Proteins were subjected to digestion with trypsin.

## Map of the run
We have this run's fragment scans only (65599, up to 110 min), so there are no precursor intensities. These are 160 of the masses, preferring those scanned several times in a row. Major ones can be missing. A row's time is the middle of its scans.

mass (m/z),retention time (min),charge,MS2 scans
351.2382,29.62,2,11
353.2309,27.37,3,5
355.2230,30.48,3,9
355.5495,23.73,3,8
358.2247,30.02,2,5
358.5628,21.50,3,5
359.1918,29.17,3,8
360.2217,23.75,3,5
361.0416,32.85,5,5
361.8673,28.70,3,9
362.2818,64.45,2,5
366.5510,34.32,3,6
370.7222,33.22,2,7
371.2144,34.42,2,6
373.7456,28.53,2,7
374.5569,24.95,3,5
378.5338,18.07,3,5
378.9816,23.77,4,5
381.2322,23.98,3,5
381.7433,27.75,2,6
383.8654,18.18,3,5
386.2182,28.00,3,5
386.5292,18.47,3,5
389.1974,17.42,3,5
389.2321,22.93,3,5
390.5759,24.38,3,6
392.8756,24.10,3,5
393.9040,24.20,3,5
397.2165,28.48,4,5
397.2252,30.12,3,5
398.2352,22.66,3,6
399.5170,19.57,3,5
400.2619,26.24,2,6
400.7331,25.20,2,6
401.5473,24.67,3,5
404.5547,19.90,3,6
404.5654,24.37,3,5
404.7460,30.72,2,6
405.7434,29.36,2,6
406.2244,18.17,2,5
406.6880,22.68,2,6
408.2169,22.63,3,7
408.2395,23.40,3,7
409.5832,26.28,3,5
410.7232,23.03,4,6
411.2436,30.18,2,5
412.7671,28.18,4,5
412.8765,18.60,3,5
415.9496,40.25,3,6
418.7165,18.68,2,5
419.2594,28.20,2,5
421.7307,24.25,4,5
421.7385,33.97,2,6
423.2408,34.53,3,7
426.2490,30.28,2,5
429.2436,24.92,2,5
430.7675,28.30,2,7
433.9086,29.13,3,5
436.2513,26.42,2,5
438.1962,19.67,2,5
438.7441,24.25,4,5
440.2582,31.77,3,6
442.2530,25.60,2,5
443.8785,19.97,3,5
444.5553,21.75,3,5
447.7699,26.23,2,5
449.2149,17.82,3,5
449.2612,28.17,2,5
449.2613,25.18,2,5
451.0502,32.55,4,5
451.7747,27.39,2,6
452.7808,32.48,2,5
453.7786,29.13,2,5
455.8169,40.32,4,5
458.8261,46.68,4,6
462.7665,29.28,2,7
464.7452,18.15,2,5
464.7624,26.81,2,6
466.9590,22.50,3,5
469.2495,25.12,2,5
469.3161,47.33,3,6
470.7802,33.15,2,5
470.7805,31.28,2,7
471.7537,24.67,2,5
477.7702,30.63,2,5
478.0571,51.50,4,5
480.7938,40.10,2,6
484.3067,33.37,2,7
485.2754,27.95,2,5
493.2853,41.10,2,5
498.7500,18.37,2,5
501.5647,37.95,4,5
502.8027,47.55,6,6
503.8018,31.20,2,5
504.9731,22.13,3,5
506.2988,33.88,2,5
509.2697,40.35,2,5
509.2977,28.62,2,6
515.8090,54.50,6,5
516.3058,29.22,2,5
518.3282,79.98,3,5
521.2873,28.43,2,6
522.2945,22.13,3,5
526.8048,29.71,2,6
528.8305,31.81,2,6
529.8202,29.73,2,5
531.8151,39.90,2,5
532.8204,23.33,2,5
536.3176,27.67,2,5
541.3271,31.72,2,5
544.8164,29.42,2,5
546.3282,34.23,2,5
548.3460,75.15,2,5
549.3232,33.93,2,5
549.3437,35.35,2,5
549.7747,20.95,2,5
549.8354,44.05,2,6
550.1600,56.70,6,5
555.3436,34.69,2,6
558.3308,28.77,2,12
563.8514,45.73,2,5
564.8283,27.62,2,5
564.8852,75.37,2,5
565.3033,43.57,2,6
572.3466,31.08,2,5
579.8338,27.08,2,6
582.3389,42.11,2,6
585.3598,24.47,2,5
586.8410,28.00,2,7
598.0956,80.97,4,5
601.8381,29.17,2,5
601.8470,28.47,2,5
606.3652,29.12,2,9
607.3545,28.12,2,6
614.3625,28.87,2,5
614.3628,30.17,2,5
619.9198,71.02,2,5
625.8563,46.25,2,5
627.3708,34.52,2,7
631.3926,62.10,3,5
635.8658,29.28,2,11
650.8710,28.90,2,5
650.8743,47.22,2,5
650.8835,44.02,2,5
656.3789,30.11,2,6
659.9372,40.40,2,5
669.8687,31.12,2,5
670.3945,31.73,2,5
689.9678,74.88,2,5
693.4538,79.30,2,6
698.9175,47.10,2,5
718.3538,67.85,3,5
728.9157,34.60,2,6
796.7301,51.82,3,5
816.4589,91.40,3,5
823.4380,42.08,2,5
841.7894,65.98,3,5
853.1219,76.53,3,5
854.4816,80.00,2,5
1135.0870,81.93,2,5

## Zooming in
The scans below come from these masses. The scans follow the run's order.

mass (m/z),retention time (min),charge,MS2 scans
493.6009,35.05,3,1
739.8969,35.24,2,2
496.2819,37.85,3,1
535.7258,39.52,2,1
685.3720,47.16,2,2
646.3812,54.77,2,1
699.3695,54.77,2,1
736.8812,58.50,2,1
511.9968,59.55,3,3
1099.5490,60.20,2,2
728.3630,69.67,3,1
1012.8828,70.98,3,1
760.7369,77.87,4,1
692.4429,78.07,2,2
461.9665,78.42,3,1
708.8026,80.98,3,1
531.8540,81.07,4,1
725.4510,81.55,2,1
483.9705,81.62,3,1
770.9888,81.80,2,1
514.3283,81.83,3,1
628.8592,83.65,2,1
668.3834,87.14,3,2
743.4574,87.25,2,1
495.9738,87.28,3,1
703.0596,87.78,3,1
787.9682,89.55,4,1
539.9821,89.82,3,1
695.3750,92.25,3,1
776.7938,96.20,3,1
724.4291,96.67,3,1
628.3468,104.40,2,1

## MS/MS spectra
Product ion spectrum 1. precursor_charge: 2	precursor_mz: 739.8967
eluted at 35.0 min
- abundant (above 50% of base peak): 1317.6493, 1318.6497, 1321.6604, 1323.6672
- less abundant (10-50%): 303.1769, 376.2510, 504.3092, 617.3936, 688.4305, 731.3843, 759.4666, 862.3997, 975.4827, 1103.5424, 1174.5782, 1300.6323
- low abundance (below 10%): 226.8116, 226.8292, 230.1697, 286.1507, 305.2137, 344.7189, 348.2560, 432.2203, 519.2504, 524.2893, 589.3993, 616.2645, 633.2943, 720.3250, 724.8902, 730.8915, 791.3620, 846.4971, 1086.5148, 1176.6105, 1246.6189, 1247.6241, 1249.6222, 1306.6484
First choice: [TMTpro]-AQLAASNSEAGR
Posterior probability: 0.99
Annotation: y3 at 303.1769 | y4 at 432.2203 | y5 at 519.2504 | y6 at 633.2943 | y7 at 720.3250 | y8 at 791.3620 | y9 at 862.3997 | y10 at 975.4827 | y11 at 1103.5424 | b1 at 376.2510 | b2 at 504.3092 | b3 at 617.3936 | b4 at 688.4305 | b5 at 759.4666 | b6 at 846.4971 | b9 at 1176.6105 | y3-NH3 at 286.1507 | y6-NH3 at 616.2645 | y11-NH3 at 1086.5148 | a1 at 348.2560 | a3 at 589.3993 | precursor-H2O++ at 730.8915 | precursor-NH3++ at 731.3843 | whole tag at 305.2137

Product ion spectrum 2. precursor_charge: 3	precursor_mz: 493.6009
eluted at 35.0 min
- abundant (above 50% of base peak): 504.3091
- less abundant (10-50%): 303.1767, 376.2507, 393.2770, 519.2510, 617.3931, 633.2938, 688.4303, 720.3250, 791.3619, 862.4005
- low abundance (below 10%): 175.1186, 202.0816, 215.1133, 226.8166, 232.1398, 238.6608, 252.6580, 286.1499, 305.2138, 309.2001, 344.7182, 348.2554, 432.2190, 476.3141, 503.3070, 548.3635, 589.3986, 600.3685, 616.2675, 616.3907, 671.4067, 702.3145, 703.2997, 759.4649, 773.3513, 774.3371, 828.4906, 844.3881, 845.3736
Same neutral mass as scan 1, at another charge and at about the same time. Shared peaks include scan 1's b5, y3, y4, y5, y6, y7, y8 and y9.
First choice: [TMTpro]-AQLAASNSEAGR
Posterior probability: 0.99
Annotation: y1 at 175.1186 | y2 at 232.1398 | y3 at 303.1767 | y4 at 432.2190 | y5 at 519.2510 | y6 at 633.2938 | y7 at 720.3250 | y8 at 791.3619 | y9 at 862.4005 | b1 at 376.2507 | b2 at 504.3091 | b3 at 617.3931 | b4 at 688.4303 | b5 at 759.4649 | y2-NH3 at 215.1133 | y3-NH3 at 286.1499 | y6-NH3 at 616.2675 | y7-H2O at 702.3145 | y7-NH3 at 703.2997 | y8-H2O at 773.3513 | y8-NH3 at 774.3371 | y9-H2O at 844.3881 | y9-NH3 at 845.3736 | b3-NH3 at 600.3685 | b4-NH3 at 671.4067 | b6-H2O at 828.4906 | a1 at 348.2554 | a2 at 476.3141 | a3 at 589.3986 | SN internal at 202.0816 | whole tag at 305.2138

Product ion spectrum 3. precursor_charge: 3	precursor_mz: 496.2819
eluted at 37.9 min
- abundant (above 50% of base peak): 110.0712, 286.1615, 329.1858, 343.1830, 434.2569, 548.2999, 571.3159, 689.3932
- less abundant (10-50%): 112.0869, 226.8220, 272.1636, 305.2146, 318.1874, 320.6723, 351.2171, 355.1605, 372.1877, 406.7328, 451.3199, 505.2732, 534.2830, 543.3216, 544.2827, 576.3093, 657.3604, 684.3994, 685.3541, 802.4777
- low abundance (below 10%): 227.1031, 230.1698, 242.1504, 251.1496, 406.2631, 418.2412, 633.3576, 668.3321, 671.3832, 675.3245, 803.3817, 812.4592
First choice: [TMTpro]-ENHIIASGSVR
Posterior probability: 0.99
Annotation: y4 at 418.2412 | y5 at 505.2732 | y6 at 576.3093 | y7 at 689.3932 | y8 at 802.4777 | b1 at 434.2569 | b2 at 548.2999 | b3 at 685.3541 | b3++ at 343.1830 | y7-H2O at 671.3832 | b3-NH3 at 668.3321 | a1 at 406.2631 | a3 at 657.3604 | HI internal at 251.1496 | immonium H at 110.0712 | immonium R-NH3 at 112.0869 | whole tag at 305.2146

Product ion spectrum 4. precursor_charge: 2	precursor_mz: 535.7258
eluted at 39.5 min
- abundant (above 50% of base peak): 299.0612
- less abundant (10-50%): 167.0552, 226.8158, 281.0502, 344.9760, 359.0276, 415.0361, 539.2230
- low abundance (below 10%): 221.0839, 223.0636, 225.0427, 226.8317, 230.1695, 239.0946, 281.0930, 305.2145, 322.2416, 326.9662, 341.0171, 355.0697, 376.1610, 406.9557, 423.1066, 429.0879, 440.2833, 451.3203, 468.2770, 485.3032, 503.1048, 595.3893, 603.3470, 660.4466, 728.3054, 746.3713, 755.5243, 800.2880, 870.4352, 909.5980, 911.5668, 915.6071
First choice: unidentified

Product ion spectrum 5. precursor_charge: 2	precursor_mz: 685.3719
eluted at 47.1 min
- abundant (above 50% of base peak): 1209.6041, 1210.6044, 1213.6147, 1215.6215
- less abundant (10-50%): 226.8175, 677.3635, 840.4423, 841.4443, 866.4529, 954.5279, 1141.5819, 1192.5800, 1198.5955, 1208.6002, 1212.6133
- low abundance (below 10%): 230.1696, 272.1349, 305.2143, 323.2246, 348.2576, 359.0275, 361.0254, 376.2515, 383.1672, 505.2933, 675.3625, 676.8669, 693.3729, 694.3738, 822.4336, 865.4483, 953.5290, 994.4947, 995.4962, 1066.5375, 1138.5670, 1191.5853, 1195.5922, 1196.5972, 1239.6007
First choice: [TMTpro]-AESTFIQNR
Posterior probability: 0.90
Annotation: y7 at 865.4483 | y8 at 994.4947 | b1 at 376.2515 | b2 at 505.2933 | b4 at 693.3729 | b5 at 840.4423 | b6 at 953.5290 | y2-NH3 at 272.1349 | b4-H2O at 675.3625 | b5-H2O at 822.4336 | a1 at 348.2576 | whole tag at 305.2143

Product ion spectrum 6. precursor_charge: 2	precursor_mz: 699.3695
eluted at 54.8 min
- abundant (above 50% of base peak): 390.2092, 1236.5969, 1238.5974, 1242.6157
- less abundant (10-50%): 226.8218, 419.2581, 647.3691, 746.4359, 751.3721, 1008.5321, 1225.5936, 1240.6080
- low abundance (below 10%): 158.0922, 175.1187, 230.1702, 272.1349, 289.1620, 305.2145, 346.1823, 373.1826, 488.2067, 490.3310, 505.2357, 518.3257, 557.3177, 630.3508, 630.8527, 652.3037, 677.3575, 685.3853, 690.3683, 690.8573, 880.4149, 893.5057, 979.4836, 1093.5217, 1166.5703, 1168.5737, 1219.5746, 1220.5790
First choice: [TMTpro]-NVEVFDTGGR
Posterior probability: 0.99
Annotation: y1 at 175.1187 | y3 at 289.1620 | y4 at 390.2092 | y5 at 505.2357 | y6 at 652.3037 | y7 at 751.3721 | y8 at 880.4149 | y9 at 979.4836 | b1 at 419.2581 | b2 at 518.3257 | b3 at 647.3691 | b4 at 746.4359 | b5 at 893.5057 | b6 at 1008.5321 | y1-NH3 at 158.0922 | y3-NH3 at 272.1349 | y4-NH3 at 373.1826 | y5-NH3 at 488.2067 | a2 at 490.3310 | precursor-H2O++ at 690.3683 | precursor-NH3++ at 690.8573 | whole tag at 305.2145

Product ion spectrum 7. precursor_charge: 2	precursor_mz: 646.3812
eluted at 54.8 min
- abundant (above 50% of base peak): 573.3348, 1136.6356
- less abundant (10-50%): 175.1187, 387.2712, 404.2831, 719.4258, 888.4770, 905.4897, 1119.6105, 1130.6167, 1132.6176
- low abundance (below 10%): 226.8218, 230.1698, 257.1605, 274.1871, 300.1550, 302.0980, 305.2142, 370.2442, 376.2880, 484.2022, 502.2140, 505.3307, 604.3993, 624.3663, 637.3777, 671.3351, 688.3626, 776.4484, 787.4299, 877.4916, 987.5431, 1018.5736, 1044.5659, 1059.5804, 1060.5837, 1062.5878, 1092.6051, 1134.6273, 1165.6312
First choice: [TMTpro]-VTVDGEIVR
Posterior probability: 0.99
Annotation: y1 at 175.1187 | y2 at 274.1871 | y3 at 387.2712 | y5 at 573.3348 | y6 at 688.3626 | y7 at 787.4299 | y8 at 888.4770 | b1 at 404.2831 | b2 at 505.3307 | b3 at 604.3993 | b4 at 719.4258 | b5 at 776.4484 | b6 at 905.4897 | b7 at 1018.5736 | y2-NH3 at 257.1605 | y3-NH3 at 370.2442 | y6-NH3 at 671.3351 | a1 at 376.2880 | a6 at 877.4916 | precursor-H2O++ at 637.3777 | GEI internal at 300.1550 | DGE internal at 302.0980 | whole tag at 305.2142

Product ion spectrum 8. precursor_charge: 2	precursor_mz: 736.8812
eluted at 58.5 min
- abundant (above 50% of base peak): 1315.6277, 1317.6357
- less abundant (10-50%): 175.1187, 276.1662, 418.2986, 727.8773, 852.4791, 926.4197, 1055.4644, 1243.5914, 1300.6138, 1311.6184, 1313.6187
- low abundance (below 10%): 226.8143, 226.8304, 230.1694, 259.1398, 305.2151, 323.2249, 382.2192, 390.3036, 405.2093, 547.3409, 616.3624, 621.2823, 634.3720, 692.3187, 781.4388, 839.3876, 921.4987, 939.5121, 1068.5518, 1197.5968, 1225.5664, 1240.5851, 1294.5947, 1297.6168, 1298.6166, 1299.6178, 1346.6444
First choice: [TMTpro]-LESFASEETR
Posterior probability: 0.99
Annotation: y1 at 175.1187 | y2 at 276.1662 | y3 at 405.2093 | y5 at 621.2823 | y6 at 692.3187 | y7 at 839.3876 | y8 at 926.4197 | y9 at 1055.4644 | b1 at 418.2986 | b2 at 547.3409 | b3 at 634.3720 | b4 at 781.4388 | b5 at 852.4791 | b6 at 939.5121 | b7 at 1068.5518 | b8 at 1197.5968 | y2-NH3 at 259.1398 | b3-H2O at 616.3624 | b6-H2O at 921.4987 | a1 at 390.3036 | precursor-H2O++ at 727.8773 | whole tag at 305.2151

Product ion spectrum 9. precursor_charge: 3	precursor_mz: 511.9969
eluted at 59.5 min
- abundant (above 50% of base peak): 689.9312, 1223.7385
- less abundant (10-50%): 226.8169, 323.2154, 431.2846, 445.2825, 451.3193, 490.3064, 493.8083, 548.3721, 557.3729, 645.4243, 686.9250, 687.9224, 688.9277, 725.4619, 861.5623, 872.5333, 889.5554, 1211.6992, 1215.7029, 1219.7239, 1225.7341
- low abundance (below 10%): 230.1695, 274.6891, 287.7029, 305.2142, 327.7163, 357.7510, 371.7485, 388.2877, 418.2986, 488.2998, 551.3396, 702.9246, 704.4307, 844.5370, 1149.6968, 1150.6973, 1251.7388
First choice: [TMTpro]-LRPAFPPK[TMTpro]
Posterior probability: 0.99
Annotation: y1 at 451.3193 | y2 at 548.3721 | y2++ at 274.6891 | y3 at 645.4243 | y3++ at 323.2154 | b1 at 418.2986 | b2++ at 287.7029 | b4++ at 371.7485 | b5 at 889.5554 | b5++ at 445.2825 | b6++ at 493.8083 | b2-NH3 at 557.3729 | b3-NH3++ at 327.7163 | b4-NH3 at 725.4619 | b5-NH3 at 872.5333 | a5 at 861.5623 | whole tag at 305.2142

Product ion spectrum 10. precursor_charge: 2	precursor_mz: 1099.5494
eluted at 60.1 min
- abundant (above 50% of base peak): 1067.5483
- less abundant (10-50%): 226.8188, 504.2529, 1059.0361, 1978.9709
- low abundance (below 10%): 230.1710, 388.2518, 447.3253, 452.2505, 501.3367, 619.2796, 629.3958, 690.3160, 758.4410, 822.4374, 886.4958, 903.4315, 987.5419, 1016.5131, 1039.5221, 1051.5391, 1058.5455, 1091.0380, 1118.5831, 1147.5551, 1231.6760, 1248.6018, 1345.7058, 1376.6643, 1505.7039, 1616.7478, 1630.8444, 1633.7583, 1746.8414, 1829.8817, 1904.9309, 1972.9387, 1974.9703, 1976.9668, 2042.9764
First choice: [TMTpro]-M[Oxidation]IQEQTMLNVADNSGAR
Posterior probability: 0.99
Annotation: y5 at 504.2529 | y6 at 619.2796 | y7 at 690.3160 | y9 at 903.4315 | y10 at 1016.5131 | y11 at 1147.5551 | y12 at 1248.6018 | y13 at 1376.6643 | y14 at 1505.7039 | y15 at 1633.7583 | y16 at 1746.8414 | b1 at 452.2505 | b4 at 822.4374 | b6 at 1051.5391 | y15-NH3 at 1616.7478 | b2-CH4SO at 501.3367 | b3-CH4SO at 629.3958 | b4-CH4SO at 758.4410 | b5-CH4SO at 886.4958 | b6-CH4SO at 987.5419 | b7-CH4SO at 1118.5831 | b8-CH4SO at 1231.6760 | b9-CH4SO at 1345.7058 | b12-CH4SO at 1630.8444 | precursor-CH4SO++ at 1067.5483 | precursor-NH3++ at 1091.0380

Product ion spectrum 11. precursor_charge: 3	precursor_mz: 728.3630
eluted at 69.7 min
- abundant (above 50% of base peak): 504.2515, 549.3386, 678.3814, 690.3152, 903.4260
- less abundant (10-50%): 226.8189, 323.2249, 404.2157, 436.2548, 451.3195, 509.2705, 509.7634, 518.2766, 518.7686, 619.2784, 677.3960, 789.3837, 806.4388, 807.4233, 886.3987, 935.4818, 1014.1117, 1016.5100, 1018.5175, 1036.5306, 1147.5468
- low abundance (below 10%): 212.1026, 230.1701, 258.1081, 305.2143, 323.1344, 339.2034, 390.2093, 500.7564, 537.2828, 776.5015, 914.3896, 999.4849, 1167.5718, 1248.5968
Against scan 10, this peptide measures about 15.02 Da lighter. Recurring here: that scan's y5, y6, y7, y9, y10, y11 and y12. Shifted by that mass: that scan's b4 to 807.4233, b6 to 1036.5306.
First choice: [TMTpro]-MIQ[Deamidated]EQTMLNVADNSGAR
Posterior probability: 0.65
Not ruled out: [TMTpro]-MIQEQ[Deamidated]TMLNVADNSGAR 0.30
Annotation (first sequence): y4 at 390.2093 | y5 at 504.2515 | y6 at 619.2784 | y7 at 690.3152 | y8 at 789.3837 | y9 at 903.4260 | y10 at 1016.5100 | y11 at 1147.5468 | y12 at 1248.5968 | b1 at 436.2548 | b2 at 549.3386 | b3 at 678.3814 | b4 at 807.4233 | b5 at 935.4818 | b6 at 1036.5306 | b7 at 1167.5718 | y9-NH3 at 886.3987 | y10-NH3 at 999.4849 | b6-H2O at 1018.5175 | EQ internal at 258.1081 | whole tag at 305.2143

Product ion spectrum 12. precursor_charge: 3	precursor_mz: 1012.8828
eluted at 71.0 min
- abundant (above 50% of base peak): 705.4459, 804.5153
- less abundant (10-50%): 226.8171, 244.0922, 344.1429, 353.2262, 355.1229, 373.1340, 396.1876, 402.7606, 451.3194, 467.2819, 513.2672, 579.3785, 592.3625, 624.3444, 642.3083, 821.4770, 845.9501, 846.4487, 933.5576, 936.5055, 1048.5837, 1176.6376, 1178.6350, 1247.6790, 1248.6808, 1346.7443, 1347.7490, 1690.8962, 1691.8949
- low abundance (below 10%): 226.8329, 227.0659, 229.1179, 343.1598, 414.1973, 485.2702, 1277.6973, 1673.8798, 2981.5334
First choice: [TMTpro]-SSLLVEDQAVPTGSAVEIDNQQK[TMTpro]
Posterior probability: 0.99
Annotation: y1 at 451.3194 | y2 at 579.3785 | y4 at 821.4770 | y5 at 936.5055 | y7 at 1178.6350 | y8 at 1277.6973 | y13 at 1690.8962 | y13++ at 845.9501 | b3 at 592.3625 | b4 at 705.4459 | b5 at 804.5153 | b6 at 933.5576 | b7 at 1048.5837 | b8 at 1176.6376 | b9 at 1247.6790 | b10 at 1346.7443 | y13-NH3 at 1673.8798 | VE internal at 229.1179 | DQ internal at 244.0922 | IDN internal at 343.1598 | VED internal at 344.1429 | EDQ-H2O internal at 355.1229 | EDQ internal at 373.1340 | DQAV internal at 414.1973 | PTGSAV internal at 513.2672 | y13++ 13C at 846.4487 | b9 13C at 1248.6808 | b10 13C at 1347.7490 | y13 13C at 1691.8949

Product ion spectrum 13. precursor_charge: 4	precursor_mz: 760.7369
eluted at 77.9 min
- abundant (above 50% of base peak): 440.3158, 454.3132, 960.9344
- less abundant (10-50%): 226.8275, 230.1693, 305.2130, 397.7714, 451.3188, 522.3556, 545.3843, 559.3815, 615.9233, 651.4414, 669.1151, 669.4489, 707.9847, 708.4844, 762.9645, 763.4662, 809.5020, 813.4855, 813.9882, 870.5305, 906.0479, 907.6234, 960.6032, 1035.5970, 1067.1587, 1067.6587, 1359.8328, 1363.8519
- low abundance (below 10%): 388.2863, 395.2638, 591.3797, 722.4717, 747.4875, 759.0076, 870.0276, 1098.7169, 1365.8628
First choice: [TMTpro]-K[TMTpro]GIPLIAITGK[TMTpro]PESSLAK[TMTpro]
Posterior probability: 0.99
Annotation: y1 at 451.3188 | y2 at 522.3556 | y4 at 722.4717 | y5 at 809.5020 | y7 at 1035.5970 | y9++ at 762.9645 | y10++ at 813.4855 | y11++ at 870.0276 | y15++ at 1067.1587 | b2++ at 397.7714 | b3 at 907.6234 | b3++ at 454.3132 | b5++ at 559.3815 | b6++ at 615.9233 | b7++ at 651.4414 | b8++ at 707.9847 | b11+++ at 669.1151 | PLIA internal at 395.2638 | TGK[TMTpro] internal at 591.3797 | whole tag at 305.2130 | b11+++ 13C at 669.4489 | b8++ 13C at 708.4844 | y9++ 13C at 763.4662 | y10++ 13C at 813.9882 | y11++ 13C at 870.5305

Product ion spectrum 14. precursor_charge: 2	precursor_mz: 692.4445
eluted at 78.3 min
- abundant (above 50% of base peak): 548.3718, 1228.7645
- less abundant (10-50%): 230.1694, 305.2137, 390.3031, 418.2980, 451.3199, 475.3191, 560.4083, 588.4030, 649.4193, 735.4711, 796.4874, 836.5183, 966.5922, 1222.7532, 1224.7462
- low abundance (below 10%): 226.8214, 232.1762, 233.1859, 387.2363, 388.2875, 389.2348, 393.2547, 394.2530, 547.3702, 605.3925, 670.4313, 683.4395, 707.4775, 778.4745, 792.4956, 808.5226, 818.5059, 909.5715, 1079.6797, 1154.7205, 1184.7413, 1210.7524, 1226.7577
First choice: [TMTpro]-LGIFTPK[TMTpro]
Posterior probability: 0.99
Annotation: y1 at 451.3199 | y2 at 548.3718 | y3 at 649.4193 | y4 at 796.4874 | y5 at 909.5715 | y6 at 966.5922 | b1 at 418.2980 | b2 at 475.3191 | b3 at 588.4030 | b4 at 735.4711 | b5 at 836.5183 | y4-H2O at 778.4745 | b5-H2O at 818.5059 | a1 at 390.3031 | a3 at 560.4083 | a4 at 707.4775 | a5 at 808.5226 | precursor-H2O++ at 683.4395 | whole tag at 305.2137

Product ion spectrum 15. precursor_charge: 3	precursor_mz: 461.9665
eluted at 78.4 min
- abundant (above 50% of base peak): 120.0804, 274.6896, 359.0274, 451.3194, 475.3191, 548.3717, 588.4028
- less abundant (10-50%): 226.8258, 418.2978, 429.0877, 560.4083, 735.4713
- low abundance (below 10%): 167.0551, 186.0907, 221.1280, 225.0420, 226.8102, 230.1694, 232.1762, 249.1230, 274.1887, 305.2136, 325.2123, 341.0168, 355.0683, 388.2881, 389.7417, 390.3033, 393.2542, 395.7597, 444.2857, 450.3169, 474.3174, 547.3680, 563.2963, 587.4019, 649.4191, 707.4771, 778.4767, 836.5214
Same neutral mass as scan 14, in a different charge state and at about the same time. Recurring here: that scan's b1, b2, b3, b4, b5, y1, y2 and y3.
First choice: [TMTpro]-LGIFTPK[TMTpro]
Posterior probability: 0.99
Annotation: y1 at 451.3194 | y2 at 548.3717 | y2++ at 274.6896 | y3 at 649.4191 | y3++ at 325.2123 | b1 at 418.2978 | b2 at 475.3191 | b3 at 588.4028 | b4 at 735.4713 | b5 at 836.5214 | y4-H2O at 778.4767 | y4-H2O++ at 389.7417 | a1 at 390.3033 | a3 at 560.4083 | a4 at 707.4771 | FT-CO internal at 221.1280 | FT internal at 249.1230 | immonium F at 120.0804 | whole tag at 305.2136

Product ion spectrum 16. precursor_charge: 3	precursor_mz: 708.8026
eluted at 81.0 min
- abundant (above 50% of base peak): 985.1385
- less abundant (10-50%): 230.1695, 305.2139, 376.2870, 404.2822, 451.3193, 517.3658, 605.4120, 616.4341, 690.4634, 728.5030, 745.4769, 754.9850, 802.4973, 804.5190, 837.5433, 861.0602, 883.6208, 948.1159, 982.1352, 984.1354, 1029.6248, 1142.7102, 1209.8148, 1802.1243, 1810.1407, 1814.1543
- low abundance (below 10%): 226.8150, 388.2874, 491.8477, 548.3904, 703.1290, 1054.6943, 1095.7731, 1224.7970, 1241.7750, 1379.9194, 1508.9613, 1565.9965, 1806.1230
First choice: [TMTpro]-VIVEGINLVK[TMTpro]K[TMTpro]
Posterior probability: 0.99
Annotation: y1 at 451.3193 | y2 at 883.6208 | y3++ at 491.8477 | y4 at 1095.7731 | y4++ at 548.3904 | y5 at 1209.8148 | y5++ at 605.4120 | y7 at 1379.9194 | y7++ at 690.4634 | y8 at 1508.9613 | y8++ at 754.9850 | y9++ at 804.5190 | y10++ at 861.0602 | b1 at 404.2822 | b2 at 517.3658 | b3 at 616.4341 | b4 at 745.4769 | b5 at 802.4973 | b7 at 1029.6248 | b8 at 1142.7102 | b9 at 1241.7750 | b10++ at 837.5433 | a1 at 376.2870 | precursor-NH3+++ at 703.1290 | whole tag at 305.2139

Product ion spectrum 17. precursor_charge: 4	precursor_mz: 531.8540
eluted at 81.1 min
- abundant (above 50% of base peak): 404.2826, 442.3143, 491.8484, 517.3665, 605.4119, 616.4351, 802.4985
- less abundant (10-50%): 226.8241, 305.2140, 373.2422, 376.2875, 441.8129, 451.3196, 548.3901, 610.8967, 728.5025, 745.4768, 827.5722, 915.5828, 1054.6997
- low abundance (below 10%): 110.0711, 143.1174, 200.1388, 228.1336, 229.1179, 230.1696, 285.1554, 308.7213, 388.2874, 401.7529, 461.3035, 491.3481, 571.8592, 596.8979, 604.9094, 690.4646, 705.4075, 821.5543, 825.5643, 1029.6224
Same neutral mass as scan 16, in a different charge state and at about the same time. Shared peaks include that scan's b4, b5, b7, y1, y3++, y4++, y5++ and y7++.
First choice: [TMTpro]-VIVEGINLVK[TMTpro]K[TMTpro]
Posterior probability: 0.99
Annotation: y1 at 451.3196 | y2++ at 442.3143 | y3++ at 491.8484 | y4++ at 548.3901 | y5++ at 605.4119 | y7++ at 690.4646 | b1 at 404.2826 | b2 at 517.3665 | b3 at 616.4351 | b4 at 745.4768 | b5 at 802.4985 | b6 at 915.5828 | b7 at 1029.6224 | y5-NH3++ at 596.8979 | a1 at 376.2875 | IN-CO internal at 200.1388 | IN internal at 228.1336 | VE internal at 229.1179 | GIN internal at 285.1554 | whole tag at 305.2140

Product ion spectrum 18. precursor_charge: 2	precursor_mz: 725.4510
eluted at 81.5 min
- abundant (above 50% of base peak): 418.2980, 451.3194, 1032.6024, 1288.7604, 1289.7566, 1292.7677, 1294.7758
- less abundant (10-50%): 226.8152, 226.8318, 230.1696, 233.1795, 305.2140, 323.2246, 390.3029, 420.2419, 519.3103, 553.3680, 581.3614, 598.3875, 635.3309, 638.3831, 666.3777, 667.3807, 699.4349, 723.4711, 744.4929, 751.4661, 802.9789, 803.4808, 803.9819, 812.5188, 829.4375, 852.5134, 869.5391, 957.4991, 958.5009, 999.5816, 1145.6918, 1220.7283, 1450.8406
First choice: [TMTpro]-LYGLTFK[TMTpro]
Posterior probability: 0.99
Annotation: y1 at 451.3194 | y2 at 598.3875 | y3 at 699.4349 | y4 at 812.5188 | y5 at 869.5391 | y6 at 1032.6024 | b1 at 418.2980 | b2 at 581.3614 | b3 at 638.3831 | b4 at 751.4661 | b5 at 852.5134 | b6 at 999.5816 | a1 at 390.3029 | a2 at 553.3680 | a4 at 723.4711 | whole tag at 305.2140

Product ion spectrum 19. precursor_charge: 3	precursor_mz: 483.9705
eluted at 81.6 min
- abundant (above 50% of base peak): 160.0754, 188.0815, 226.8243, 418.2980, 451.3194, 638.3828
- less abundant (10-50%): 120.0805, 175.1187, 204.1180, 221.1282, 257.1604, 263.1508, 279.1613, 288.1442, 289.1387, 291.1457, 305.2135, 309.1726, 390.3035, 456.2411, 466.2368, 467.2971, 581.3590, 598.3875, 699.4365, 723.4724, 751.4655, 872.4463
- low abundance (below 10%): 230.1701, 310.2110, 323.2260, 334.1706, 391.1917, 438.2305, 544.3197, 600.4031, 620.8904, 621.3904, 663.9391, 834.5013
Same neutral mass as scan 18, in a different charge state and at about the same time. Shared peaks include scan 18's b1, b2, b3, b4, y1, y2 and y3.
First choice: [TMTpro]-LYGLTFK[TMTpro]
Posterior probability: 0.99
Annotation: y1 at 451.3194 | y2 at 598.3875 | y3 at 699.4365 | b1 at 418.2980 | b2 at 581.3590 | b3 at 638.3828 | b4 at 751.4655 | b5-H2O at 834.5013 | a1 at 390.3035 | a4 at 723.4724 | immonium F at 120.0805 | whole tag at 305.2135

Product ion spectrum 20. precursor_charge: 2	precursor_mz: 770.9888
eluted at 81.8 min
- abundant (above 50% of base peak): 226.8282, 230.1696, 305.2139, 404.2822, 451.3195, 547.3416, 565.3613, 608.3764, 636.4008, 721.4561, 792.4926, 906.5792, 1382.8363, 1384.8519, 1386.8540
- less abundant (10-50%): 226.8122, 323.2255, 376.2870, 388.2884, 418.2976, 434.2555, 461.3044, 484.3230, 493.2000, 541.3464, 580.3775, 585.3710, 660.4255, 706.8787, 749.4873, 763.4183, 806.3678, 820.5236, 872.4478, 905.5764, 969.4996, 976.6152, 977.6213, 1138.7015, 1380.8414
First choice: [TMTpro]-VGFLAIANK[TMTpro]
Posterior probability: 0.99
Annotation: y1 at 451.3195 | y2 at 565.3613 | y3 at 636.4008 | y4 at 749.4873 | y5 at 820.5236 | b1 at 404.2822 | b2 at 461.3044 | b3 at 608.3764 | b4 at 721.4561 | b5 at 792.4926 | b6 at 905.5764 | b7 at 976.6152 | a1 at 376.2870 | a3 at 580.3775 | whole tag at 305.2139

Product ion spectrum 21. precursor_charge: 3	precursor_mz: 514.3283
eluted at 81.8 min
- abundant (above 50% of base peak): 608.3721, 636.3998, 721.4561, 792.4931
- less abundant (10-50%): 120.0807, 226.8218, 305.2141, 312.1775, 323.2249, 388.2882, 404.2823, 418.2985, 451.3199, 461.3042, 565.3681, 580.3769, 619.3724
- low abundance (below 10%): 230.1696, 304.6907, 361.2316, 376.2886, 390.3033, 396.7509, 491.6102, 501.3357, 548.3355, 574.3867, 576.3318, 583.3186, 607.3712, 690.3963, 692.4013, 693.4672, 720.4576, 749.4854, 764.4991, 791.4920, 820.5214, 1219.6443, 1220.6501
Same neutral mass as scan 20, at another charge and at about the same time. Shared peaks include that scan's b3, b4, b5, y1, y2, y3, y4 and y5.
First choice: [TMTpro]-VGFLAIANK[TMTpro]
Posterior probability: 0.99
Annotation: y1 at 451.3199 | y2 at 565.3681 | y3 at 636.3998 | y4 at 749.4854 | y5 at 820.5214 | b1 at 404.2823 | b2 at 461.3042 | b3 at 608.3721 | b4 at 721.4561 | b5 at 792.4931 | y2-NH3 at 548.3355 | y3-NH3 at 619.3724 | a1 at 376.2886 | a3 at 580.3769 | a5 at 764.4991 | immonium F at 120.0807 | whole tag at 305.2141

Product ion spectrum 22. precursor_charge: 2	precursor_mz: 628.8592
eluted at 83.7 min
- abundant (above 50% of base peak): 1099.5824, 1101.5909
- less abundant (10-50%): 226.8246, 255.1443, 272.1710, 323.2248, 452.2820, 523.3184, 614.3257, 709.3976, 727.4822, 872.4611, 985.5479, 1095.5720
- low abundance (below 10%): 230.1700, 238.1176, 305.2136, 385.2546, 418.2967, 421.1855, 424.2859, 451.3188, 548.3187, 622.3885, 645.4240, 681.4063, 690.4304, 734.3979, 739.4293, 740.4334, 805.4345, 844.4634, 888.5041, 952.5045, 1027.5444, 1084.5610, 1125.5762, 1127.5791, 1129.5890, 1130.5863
First choice: [TMTpro]-FAWYLPR
Posterior probability: 0.99
Annotation: y2 at 272.1710 | y3 at 385.2546 | y4 at 548.3187 | y5 at 734.3979 | y6 at 805.4345 | b1 at 452.2820 | b2 at 523.3184 | b3 at 709.3976 | b4 at 872.4611 | b5 at 985.5479 | y2-NH3 at 255.1443 | a1 at 424.2859 | a3 at 681.4063 | a4 at 844.4634 | AWY internal at 421.1855 | whole tag at 305.2136

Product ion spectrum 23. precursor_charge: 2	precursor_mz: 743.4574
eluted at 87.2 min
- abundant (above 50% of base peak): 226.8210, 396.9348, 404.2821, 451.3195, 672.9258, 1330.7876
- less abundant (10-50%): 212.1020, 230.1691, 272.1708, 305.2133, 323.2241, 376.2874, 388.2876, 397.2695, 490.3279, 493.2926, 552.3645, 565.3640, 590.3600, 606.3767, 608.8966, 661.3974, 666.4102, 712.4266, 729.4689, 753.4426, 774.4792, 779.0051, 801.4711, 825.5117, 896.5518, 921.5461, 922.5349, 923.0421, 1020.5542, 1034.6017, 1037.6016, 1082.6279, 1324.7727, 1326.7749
First choice: [TMTpro]-VWALFNK[TMTpro]
Posterior probability: 0.99
Annotation: y1 at 451.3195 | y2 at 565.3640 | y3 at 712.4266 | y4 at 825.5117 | y5 at 896.5518 | y6 at 1082.6279 | b1 at 404.2821 | b2 at 590.3600 | b3 at 661.3974 | b4 at 774.4792 | b5 at 921.5461 | a1 at 376.2874 | whole tag at 305.2133

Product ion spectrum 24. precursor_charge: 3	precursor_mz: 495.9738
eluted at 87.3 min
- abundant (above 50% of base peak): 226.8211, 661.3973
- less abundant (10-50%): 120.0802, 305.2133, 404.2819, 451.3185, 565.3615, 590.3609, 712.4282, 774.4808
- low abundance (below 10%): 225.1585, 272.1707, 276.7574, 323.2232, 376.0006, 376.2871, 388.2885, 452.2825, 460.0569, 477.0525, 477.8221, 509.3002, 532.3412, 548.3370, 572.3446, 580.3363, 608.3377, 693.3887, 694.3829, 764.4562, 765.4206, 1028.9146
The same neutral mass as scan 23, in a different charge state and at about the same time. Recurring here: that scan's b1, b2, b3, b4, y1, y2 and y3.
First choice: [TMTpro]-VWALFNK[TMTpro]
Posterior probability: 0.99
Annotation: y1 at 451.3185 | y2 at 565.3615 | y3 at 712.4282 | b1 at 404.2819 | b2 at 590.3609 | b3 at 661.3973 | b4 at 774.4808 | y2-NH3 at 548.3370 | b2-H2O at 572.3446 | a1 at 376.2871 | immonium F at 120.0802 | whole tag at 305.2133

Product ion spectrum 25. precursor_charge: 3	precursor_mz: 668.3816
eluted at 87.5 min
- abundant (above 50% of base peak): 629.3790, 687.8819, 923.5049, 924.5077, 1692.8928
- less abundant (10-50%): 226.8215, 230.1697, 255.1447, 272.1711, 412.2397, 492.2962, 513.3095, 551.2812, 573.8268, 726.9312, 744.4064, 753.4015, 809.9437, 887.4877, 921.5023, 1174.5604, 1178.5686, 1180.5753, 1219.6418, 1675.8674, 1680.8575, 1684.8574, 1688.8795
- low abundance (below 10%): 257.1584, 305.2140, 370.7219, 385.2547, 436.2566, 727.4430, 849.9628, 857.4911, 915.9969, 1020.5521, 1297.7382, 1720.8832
First choice: [TMTpro]-MDK[TMTpro]YIDMLIPR
Posterior probability: 0.99
Annotation: y2 at 272.1711 | y3 at 385.2547 | y5 at 629.3790 | y6 at 744.4064 | y7 at 857.4911 | y8 at 1020.5521 | y9++ at 726.9312 | b1 at 436.2566 | b2 at 551.2812 | b3++ at 492.2962 | b4++ at 573.8268 | b6++ at 687.8819 | b7++ at 753.4015 | b8++ at 809.9437 | y2-NH3 at 255.1447 | whole tag at 305.2140

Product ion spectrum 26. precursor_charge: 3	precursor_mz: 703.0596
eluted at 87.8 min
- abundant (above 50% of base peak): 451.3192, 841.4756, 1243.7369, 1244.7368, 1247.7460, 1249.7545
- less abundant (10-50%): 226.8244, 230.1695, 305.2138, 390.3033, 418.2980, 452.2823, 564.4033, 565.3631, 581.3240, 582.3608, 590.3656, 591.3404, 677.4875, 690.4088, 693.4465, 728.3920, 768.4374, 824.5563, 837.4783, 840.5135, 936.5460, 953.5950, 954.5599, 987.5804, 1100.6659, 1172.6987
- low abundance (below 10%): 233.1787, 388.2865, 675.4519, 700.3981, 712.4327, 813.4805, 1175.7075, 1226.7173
First choice: [TMTpro]-NTAVFVQQFWMK[TMTpro]
Posterior probability: 0.99
Annotation: y1 at 451.3192 | y2 at 582.3608 | y3 at 768.4374 | b3 at 591.3404 | b4 at 690.4088 | b5 at 837.4783 | b6 at 936.5460 | whole tag at 305.2138

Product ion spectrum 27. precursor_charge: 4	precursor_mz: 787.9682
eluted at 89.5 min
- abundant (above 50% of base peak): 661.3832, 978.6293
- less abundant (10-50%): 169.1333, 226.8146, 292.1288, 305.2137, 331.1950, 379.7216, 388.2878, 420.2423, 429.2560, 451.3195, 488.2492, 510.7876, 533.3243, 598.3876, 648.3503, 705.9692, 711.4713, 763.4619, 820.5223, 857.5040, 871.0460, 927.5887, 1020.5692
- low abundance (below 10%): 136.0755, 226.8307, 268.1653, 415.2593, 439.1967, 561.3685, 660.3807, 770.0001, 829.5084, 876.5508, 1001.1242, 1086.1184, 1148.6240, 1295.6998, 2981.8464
First choice: [TMTpro]-DIQPVYQFLTTQK[TMTpro]PGLIFK[TMTpro]
Posterior probability: 0.99
Annotation: y1 at 451.3195 | y2 at 598.3876 | y3 at 711.4713 | y6 at 978.6293 | y7++ at 705.9692 | y8++ at 770.0001 | y9++ at 820.5223 | y10++ at 871.0460 | y11++ at 927.5887 | y12++ at 1001.1242 | b1 at 420.2423 | b2 at 533.3243 | b3 at 661.3832 | b5 at 857.5040 | b6 at 1020.5692 | b7 at 1148.6240 | b8 at 1295.6998 | b13++ at 1086.1184 | a5 at 829.5084 | PGL internal at 268.1653 | YQ internal at 292.1288 | YQF internal at 439.1967 | QPVY internal at 488.2492 | QK[TMTpro] internal at 561.3685 | TTQK[TMTpro] internal at 763.4619 | immonium Y at 136.0755 | whole tag at 305.2137

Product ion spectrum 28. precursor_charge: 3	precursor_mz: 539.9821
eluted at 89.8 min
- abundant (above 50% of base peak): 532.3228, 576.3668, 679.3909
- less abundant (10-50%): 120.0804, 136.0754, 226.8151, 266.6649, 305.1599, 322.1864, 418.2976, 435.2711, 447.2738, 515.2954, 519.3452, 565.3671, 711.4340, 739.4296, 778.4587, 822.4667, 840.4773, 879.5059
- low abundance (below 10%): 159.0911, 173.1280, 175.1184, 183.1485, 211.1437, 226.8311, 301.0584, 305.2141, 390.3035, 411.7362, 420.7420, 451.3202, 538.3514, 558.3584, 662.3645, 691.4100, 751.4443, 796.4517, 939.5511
First choice: [TMTpro]-LTGYTVFPIFR
Posterior probability: 0.99
Annotation: y1 at 175.1184 | y2 at 322.1864 | y3 at 435.2711 | y4 at 532.3228 | y4++ at 266.6649 | y5 at 679.3909 | y6 at 778.4587 | y7 at 879.5059 | b1 at 418.2976 | b2 at 519.3452 | b3 at 576.3668 | b4 at 739.4296 | b5 at 840.4773 | b6 at 939.5511 | y2-NH3 at 305.1599 | y4-NH3 at 515.2954 | y5-NH3 at 662.3645 | b3-H2O at 558.3584 | b5-H2O at 822.4667 | a1 at 390.3035 | a4 at 711.4340 | PI-CO internal at 183.1485 | PI internal at 211.1437 | immonium F at 120.0804 | immonium Y at 136.0754 | whole tag at 305.2141

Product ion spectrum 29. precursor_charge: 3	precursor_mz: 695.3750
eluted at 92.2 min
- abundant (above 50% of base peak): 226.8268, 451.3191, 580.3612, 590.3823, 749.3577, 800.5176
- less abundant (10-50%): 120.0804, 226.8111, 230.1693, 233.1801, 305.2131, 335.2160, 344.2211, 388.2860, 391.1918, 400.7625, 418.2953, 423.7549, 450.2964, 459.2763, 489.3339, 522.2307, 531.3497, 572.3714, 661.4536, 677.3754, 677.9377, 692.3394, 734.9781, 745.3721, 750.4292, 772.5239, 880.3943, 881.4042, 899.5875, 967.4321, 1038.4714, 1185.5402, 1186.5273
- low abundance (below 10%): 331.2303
First choice: [TMTpro]-LATPLVFASMGGLMSER
Posterior probability: 0.99
Annotation: y3 at 391.1918 | y4 at 522.2307 | y6 at 692.3394 | y7 at 749.3577 | y8 at 880.3943 | y9 at 967.4321 | y10 at 1038.4714 | y11 at 1185.5402 | b1 at 418.2953 | b2 at 489.3339 | b3 at 590.3823 | b5 at 800.5176 | b6 at 899.5875 | b3-H2O at 572.3714 | a5 at 772.5239 | immonium F at 120.0804 | whole tag at 305.2131 | y8 13C at 881.4042

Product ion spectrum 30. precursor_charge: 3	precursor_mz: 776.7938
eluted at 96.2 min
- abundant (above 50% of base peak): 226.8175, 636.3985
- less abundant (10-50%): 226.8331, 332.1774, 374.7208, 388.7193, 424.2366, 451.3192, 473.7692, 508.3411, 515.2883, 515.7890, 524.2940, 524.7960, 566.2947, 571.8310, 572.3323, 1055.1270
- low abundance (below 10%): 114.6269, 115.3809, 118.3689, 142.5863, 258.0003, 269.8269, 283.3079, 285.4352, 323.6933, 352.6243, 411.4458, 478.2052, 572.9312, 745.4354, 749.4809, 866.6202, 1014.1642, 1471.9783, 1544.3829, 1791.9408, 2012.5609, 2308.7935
First choice: [TMTpro]-M[Oxidation]NPIAVTLLTGFLGAGK[TMTpro] picked at isotope +1
Posterior probability: 0.90
Annotation: y1 at 451.3192 | y2 at 508.3411 | y4 at 636.3985 | y5 at 749.4809 | b2 at 566.2947

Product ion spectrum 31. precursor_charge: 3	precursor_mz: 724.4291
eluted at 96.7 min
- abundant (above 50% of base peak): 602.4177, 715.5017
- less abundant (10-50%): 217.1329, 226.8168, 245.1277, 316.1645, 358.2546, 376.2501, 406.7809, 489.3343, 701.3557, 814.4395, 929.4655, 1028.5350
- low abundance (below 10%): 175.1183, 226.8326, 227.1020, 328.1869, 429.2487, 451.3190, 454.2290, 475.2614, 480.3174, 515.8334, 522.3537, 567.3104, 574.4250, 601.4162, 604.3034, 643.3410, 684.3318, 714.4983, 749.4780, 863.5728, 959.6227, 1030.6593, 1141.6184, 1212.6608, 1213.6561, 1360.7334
First choice: [TMTpro]-ALILPFALVDLPESVNR
Posterior probability: 0.99
Annotation: y1 at 175.1183 | y4 at 475.2614 | y5 at 604.3034 | y6 at 701.3557 | y7 at 814.4395 | y8 at 929.4655 | y9 at 1028.5350 | y10 at 1141.6184 | y11 at 1212.6608 | b1 at 376.2501 | b2 at 489.3343 | b3 at 602.4177 | b4 at 715.5017 | b6 at 959.6227 | b7 at 1030.6593 | y6-NH3 at 684.3318 | a3 at 574.4250 | PF-CO internal at 217.1329 | PE internal at 227.1020 | PF internal at 245.1277 | PFA internal at 316.1645 | LVD internal at 328.1869 | LPFA internal at 429.2487 | PFALVD internal at 643.3410 | y11 13C at 1213.6561

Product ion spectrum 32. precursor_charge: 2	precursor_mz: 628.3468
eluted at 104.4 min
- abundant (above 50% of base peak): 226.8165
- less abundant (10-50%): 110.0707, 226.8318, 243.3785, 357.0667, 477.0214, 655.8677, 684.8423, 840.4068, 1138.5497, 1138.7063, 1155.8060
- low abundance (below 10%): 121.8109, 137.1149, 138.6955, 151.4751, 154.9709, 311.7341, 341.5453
First choice: none found

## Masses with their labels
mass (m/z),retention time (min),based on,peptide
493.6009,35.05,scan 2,[TMTpro]-AQLAASNSEAGR
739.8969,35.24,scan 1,[TMTpro]-AQLAASNSEAGR
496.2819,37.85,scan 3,[TMTpro]-ENHIIASGSVR
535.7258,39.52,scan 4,unknown
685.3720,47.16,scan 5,[TMTpro]-AESTFIQNR
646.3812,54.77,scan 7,[TMTpro]-VTVDGEIVR
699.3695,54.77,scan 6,[TMTpro]-NVEVFDTGGR
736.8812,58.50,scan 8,[TMTpro]-LESFASEETR
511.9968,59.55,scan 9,[TMTpro]-LRPAFPPK[TMTpro]
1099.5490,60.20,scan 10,[TMTpro]-M[Oxidation]IQEQTMLNVADNSGAR
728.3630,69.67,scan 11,[TMTpro]-MIQ[Deamidated]EQTMLNVADNSGAR (site uncertain)
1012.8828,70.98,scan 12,[TMTpro]-SSLLVEDQAVPTGSAVEIDNQQK[TMTpro]
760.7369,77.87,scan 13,[TMTpro]-K[TMTpro]GIPLIAITGK[TMTpro]PESSLAK[TMTpro]
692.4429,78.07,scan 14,[TMTpro]-LGIFTPK[TMTpro]
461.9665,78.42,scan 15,[TMTpro]-LGIFTPK[TMTpro]
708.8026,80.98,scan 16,[TMTpro]-VIVEGINLVK[TMTpro]K[TMTpro]
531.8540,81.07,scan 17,[TMTpro]-VIVEGINLVK[TMTpro]K[TMTpro]
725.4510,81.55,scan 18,[TMTpro]-LYGLTFK[TMTpro]
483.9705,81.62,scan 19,[TMTpro]-LYGLTFK[TMTpro]
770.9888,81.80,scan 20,[TMTpro]-VGFLAIANK[TMTpro]
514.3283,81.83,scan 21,[TMTpro]-VGFLAIANK[TMTpro]
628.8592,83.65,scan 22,[TMTpro]-FAWYLPR
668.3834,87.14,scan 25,[TMTpro]-MDK[TMTpro]YIDMLIPR
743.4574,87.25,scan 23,[TMTpro]-VWALFNK[TMTpro]
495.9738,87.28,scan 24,[TMTpro]-VWALFNK[TMTpro]
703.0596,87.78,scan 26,[TMTpro]-NTAVFVQQFWMK[TMTpro]
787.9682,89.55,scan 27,[TMTpro]-DIQPVYQFLTTQK[TMTpro]PGLIFK[TMTpro]
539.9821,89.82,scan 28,[TMTpro]-LTGYTVFPIFR
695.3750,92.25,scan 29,[TMTpro]-LATPLVFASMGGLMSER
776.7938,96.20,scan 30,[TMTpro]-M[Oxidation]NPIAVTLLTGFLGAGK[TMTpro] picked at isotope +1
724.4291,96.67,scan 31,[TMTpro]-ALILPFALVDLPESVNR
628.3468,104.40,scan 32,unknown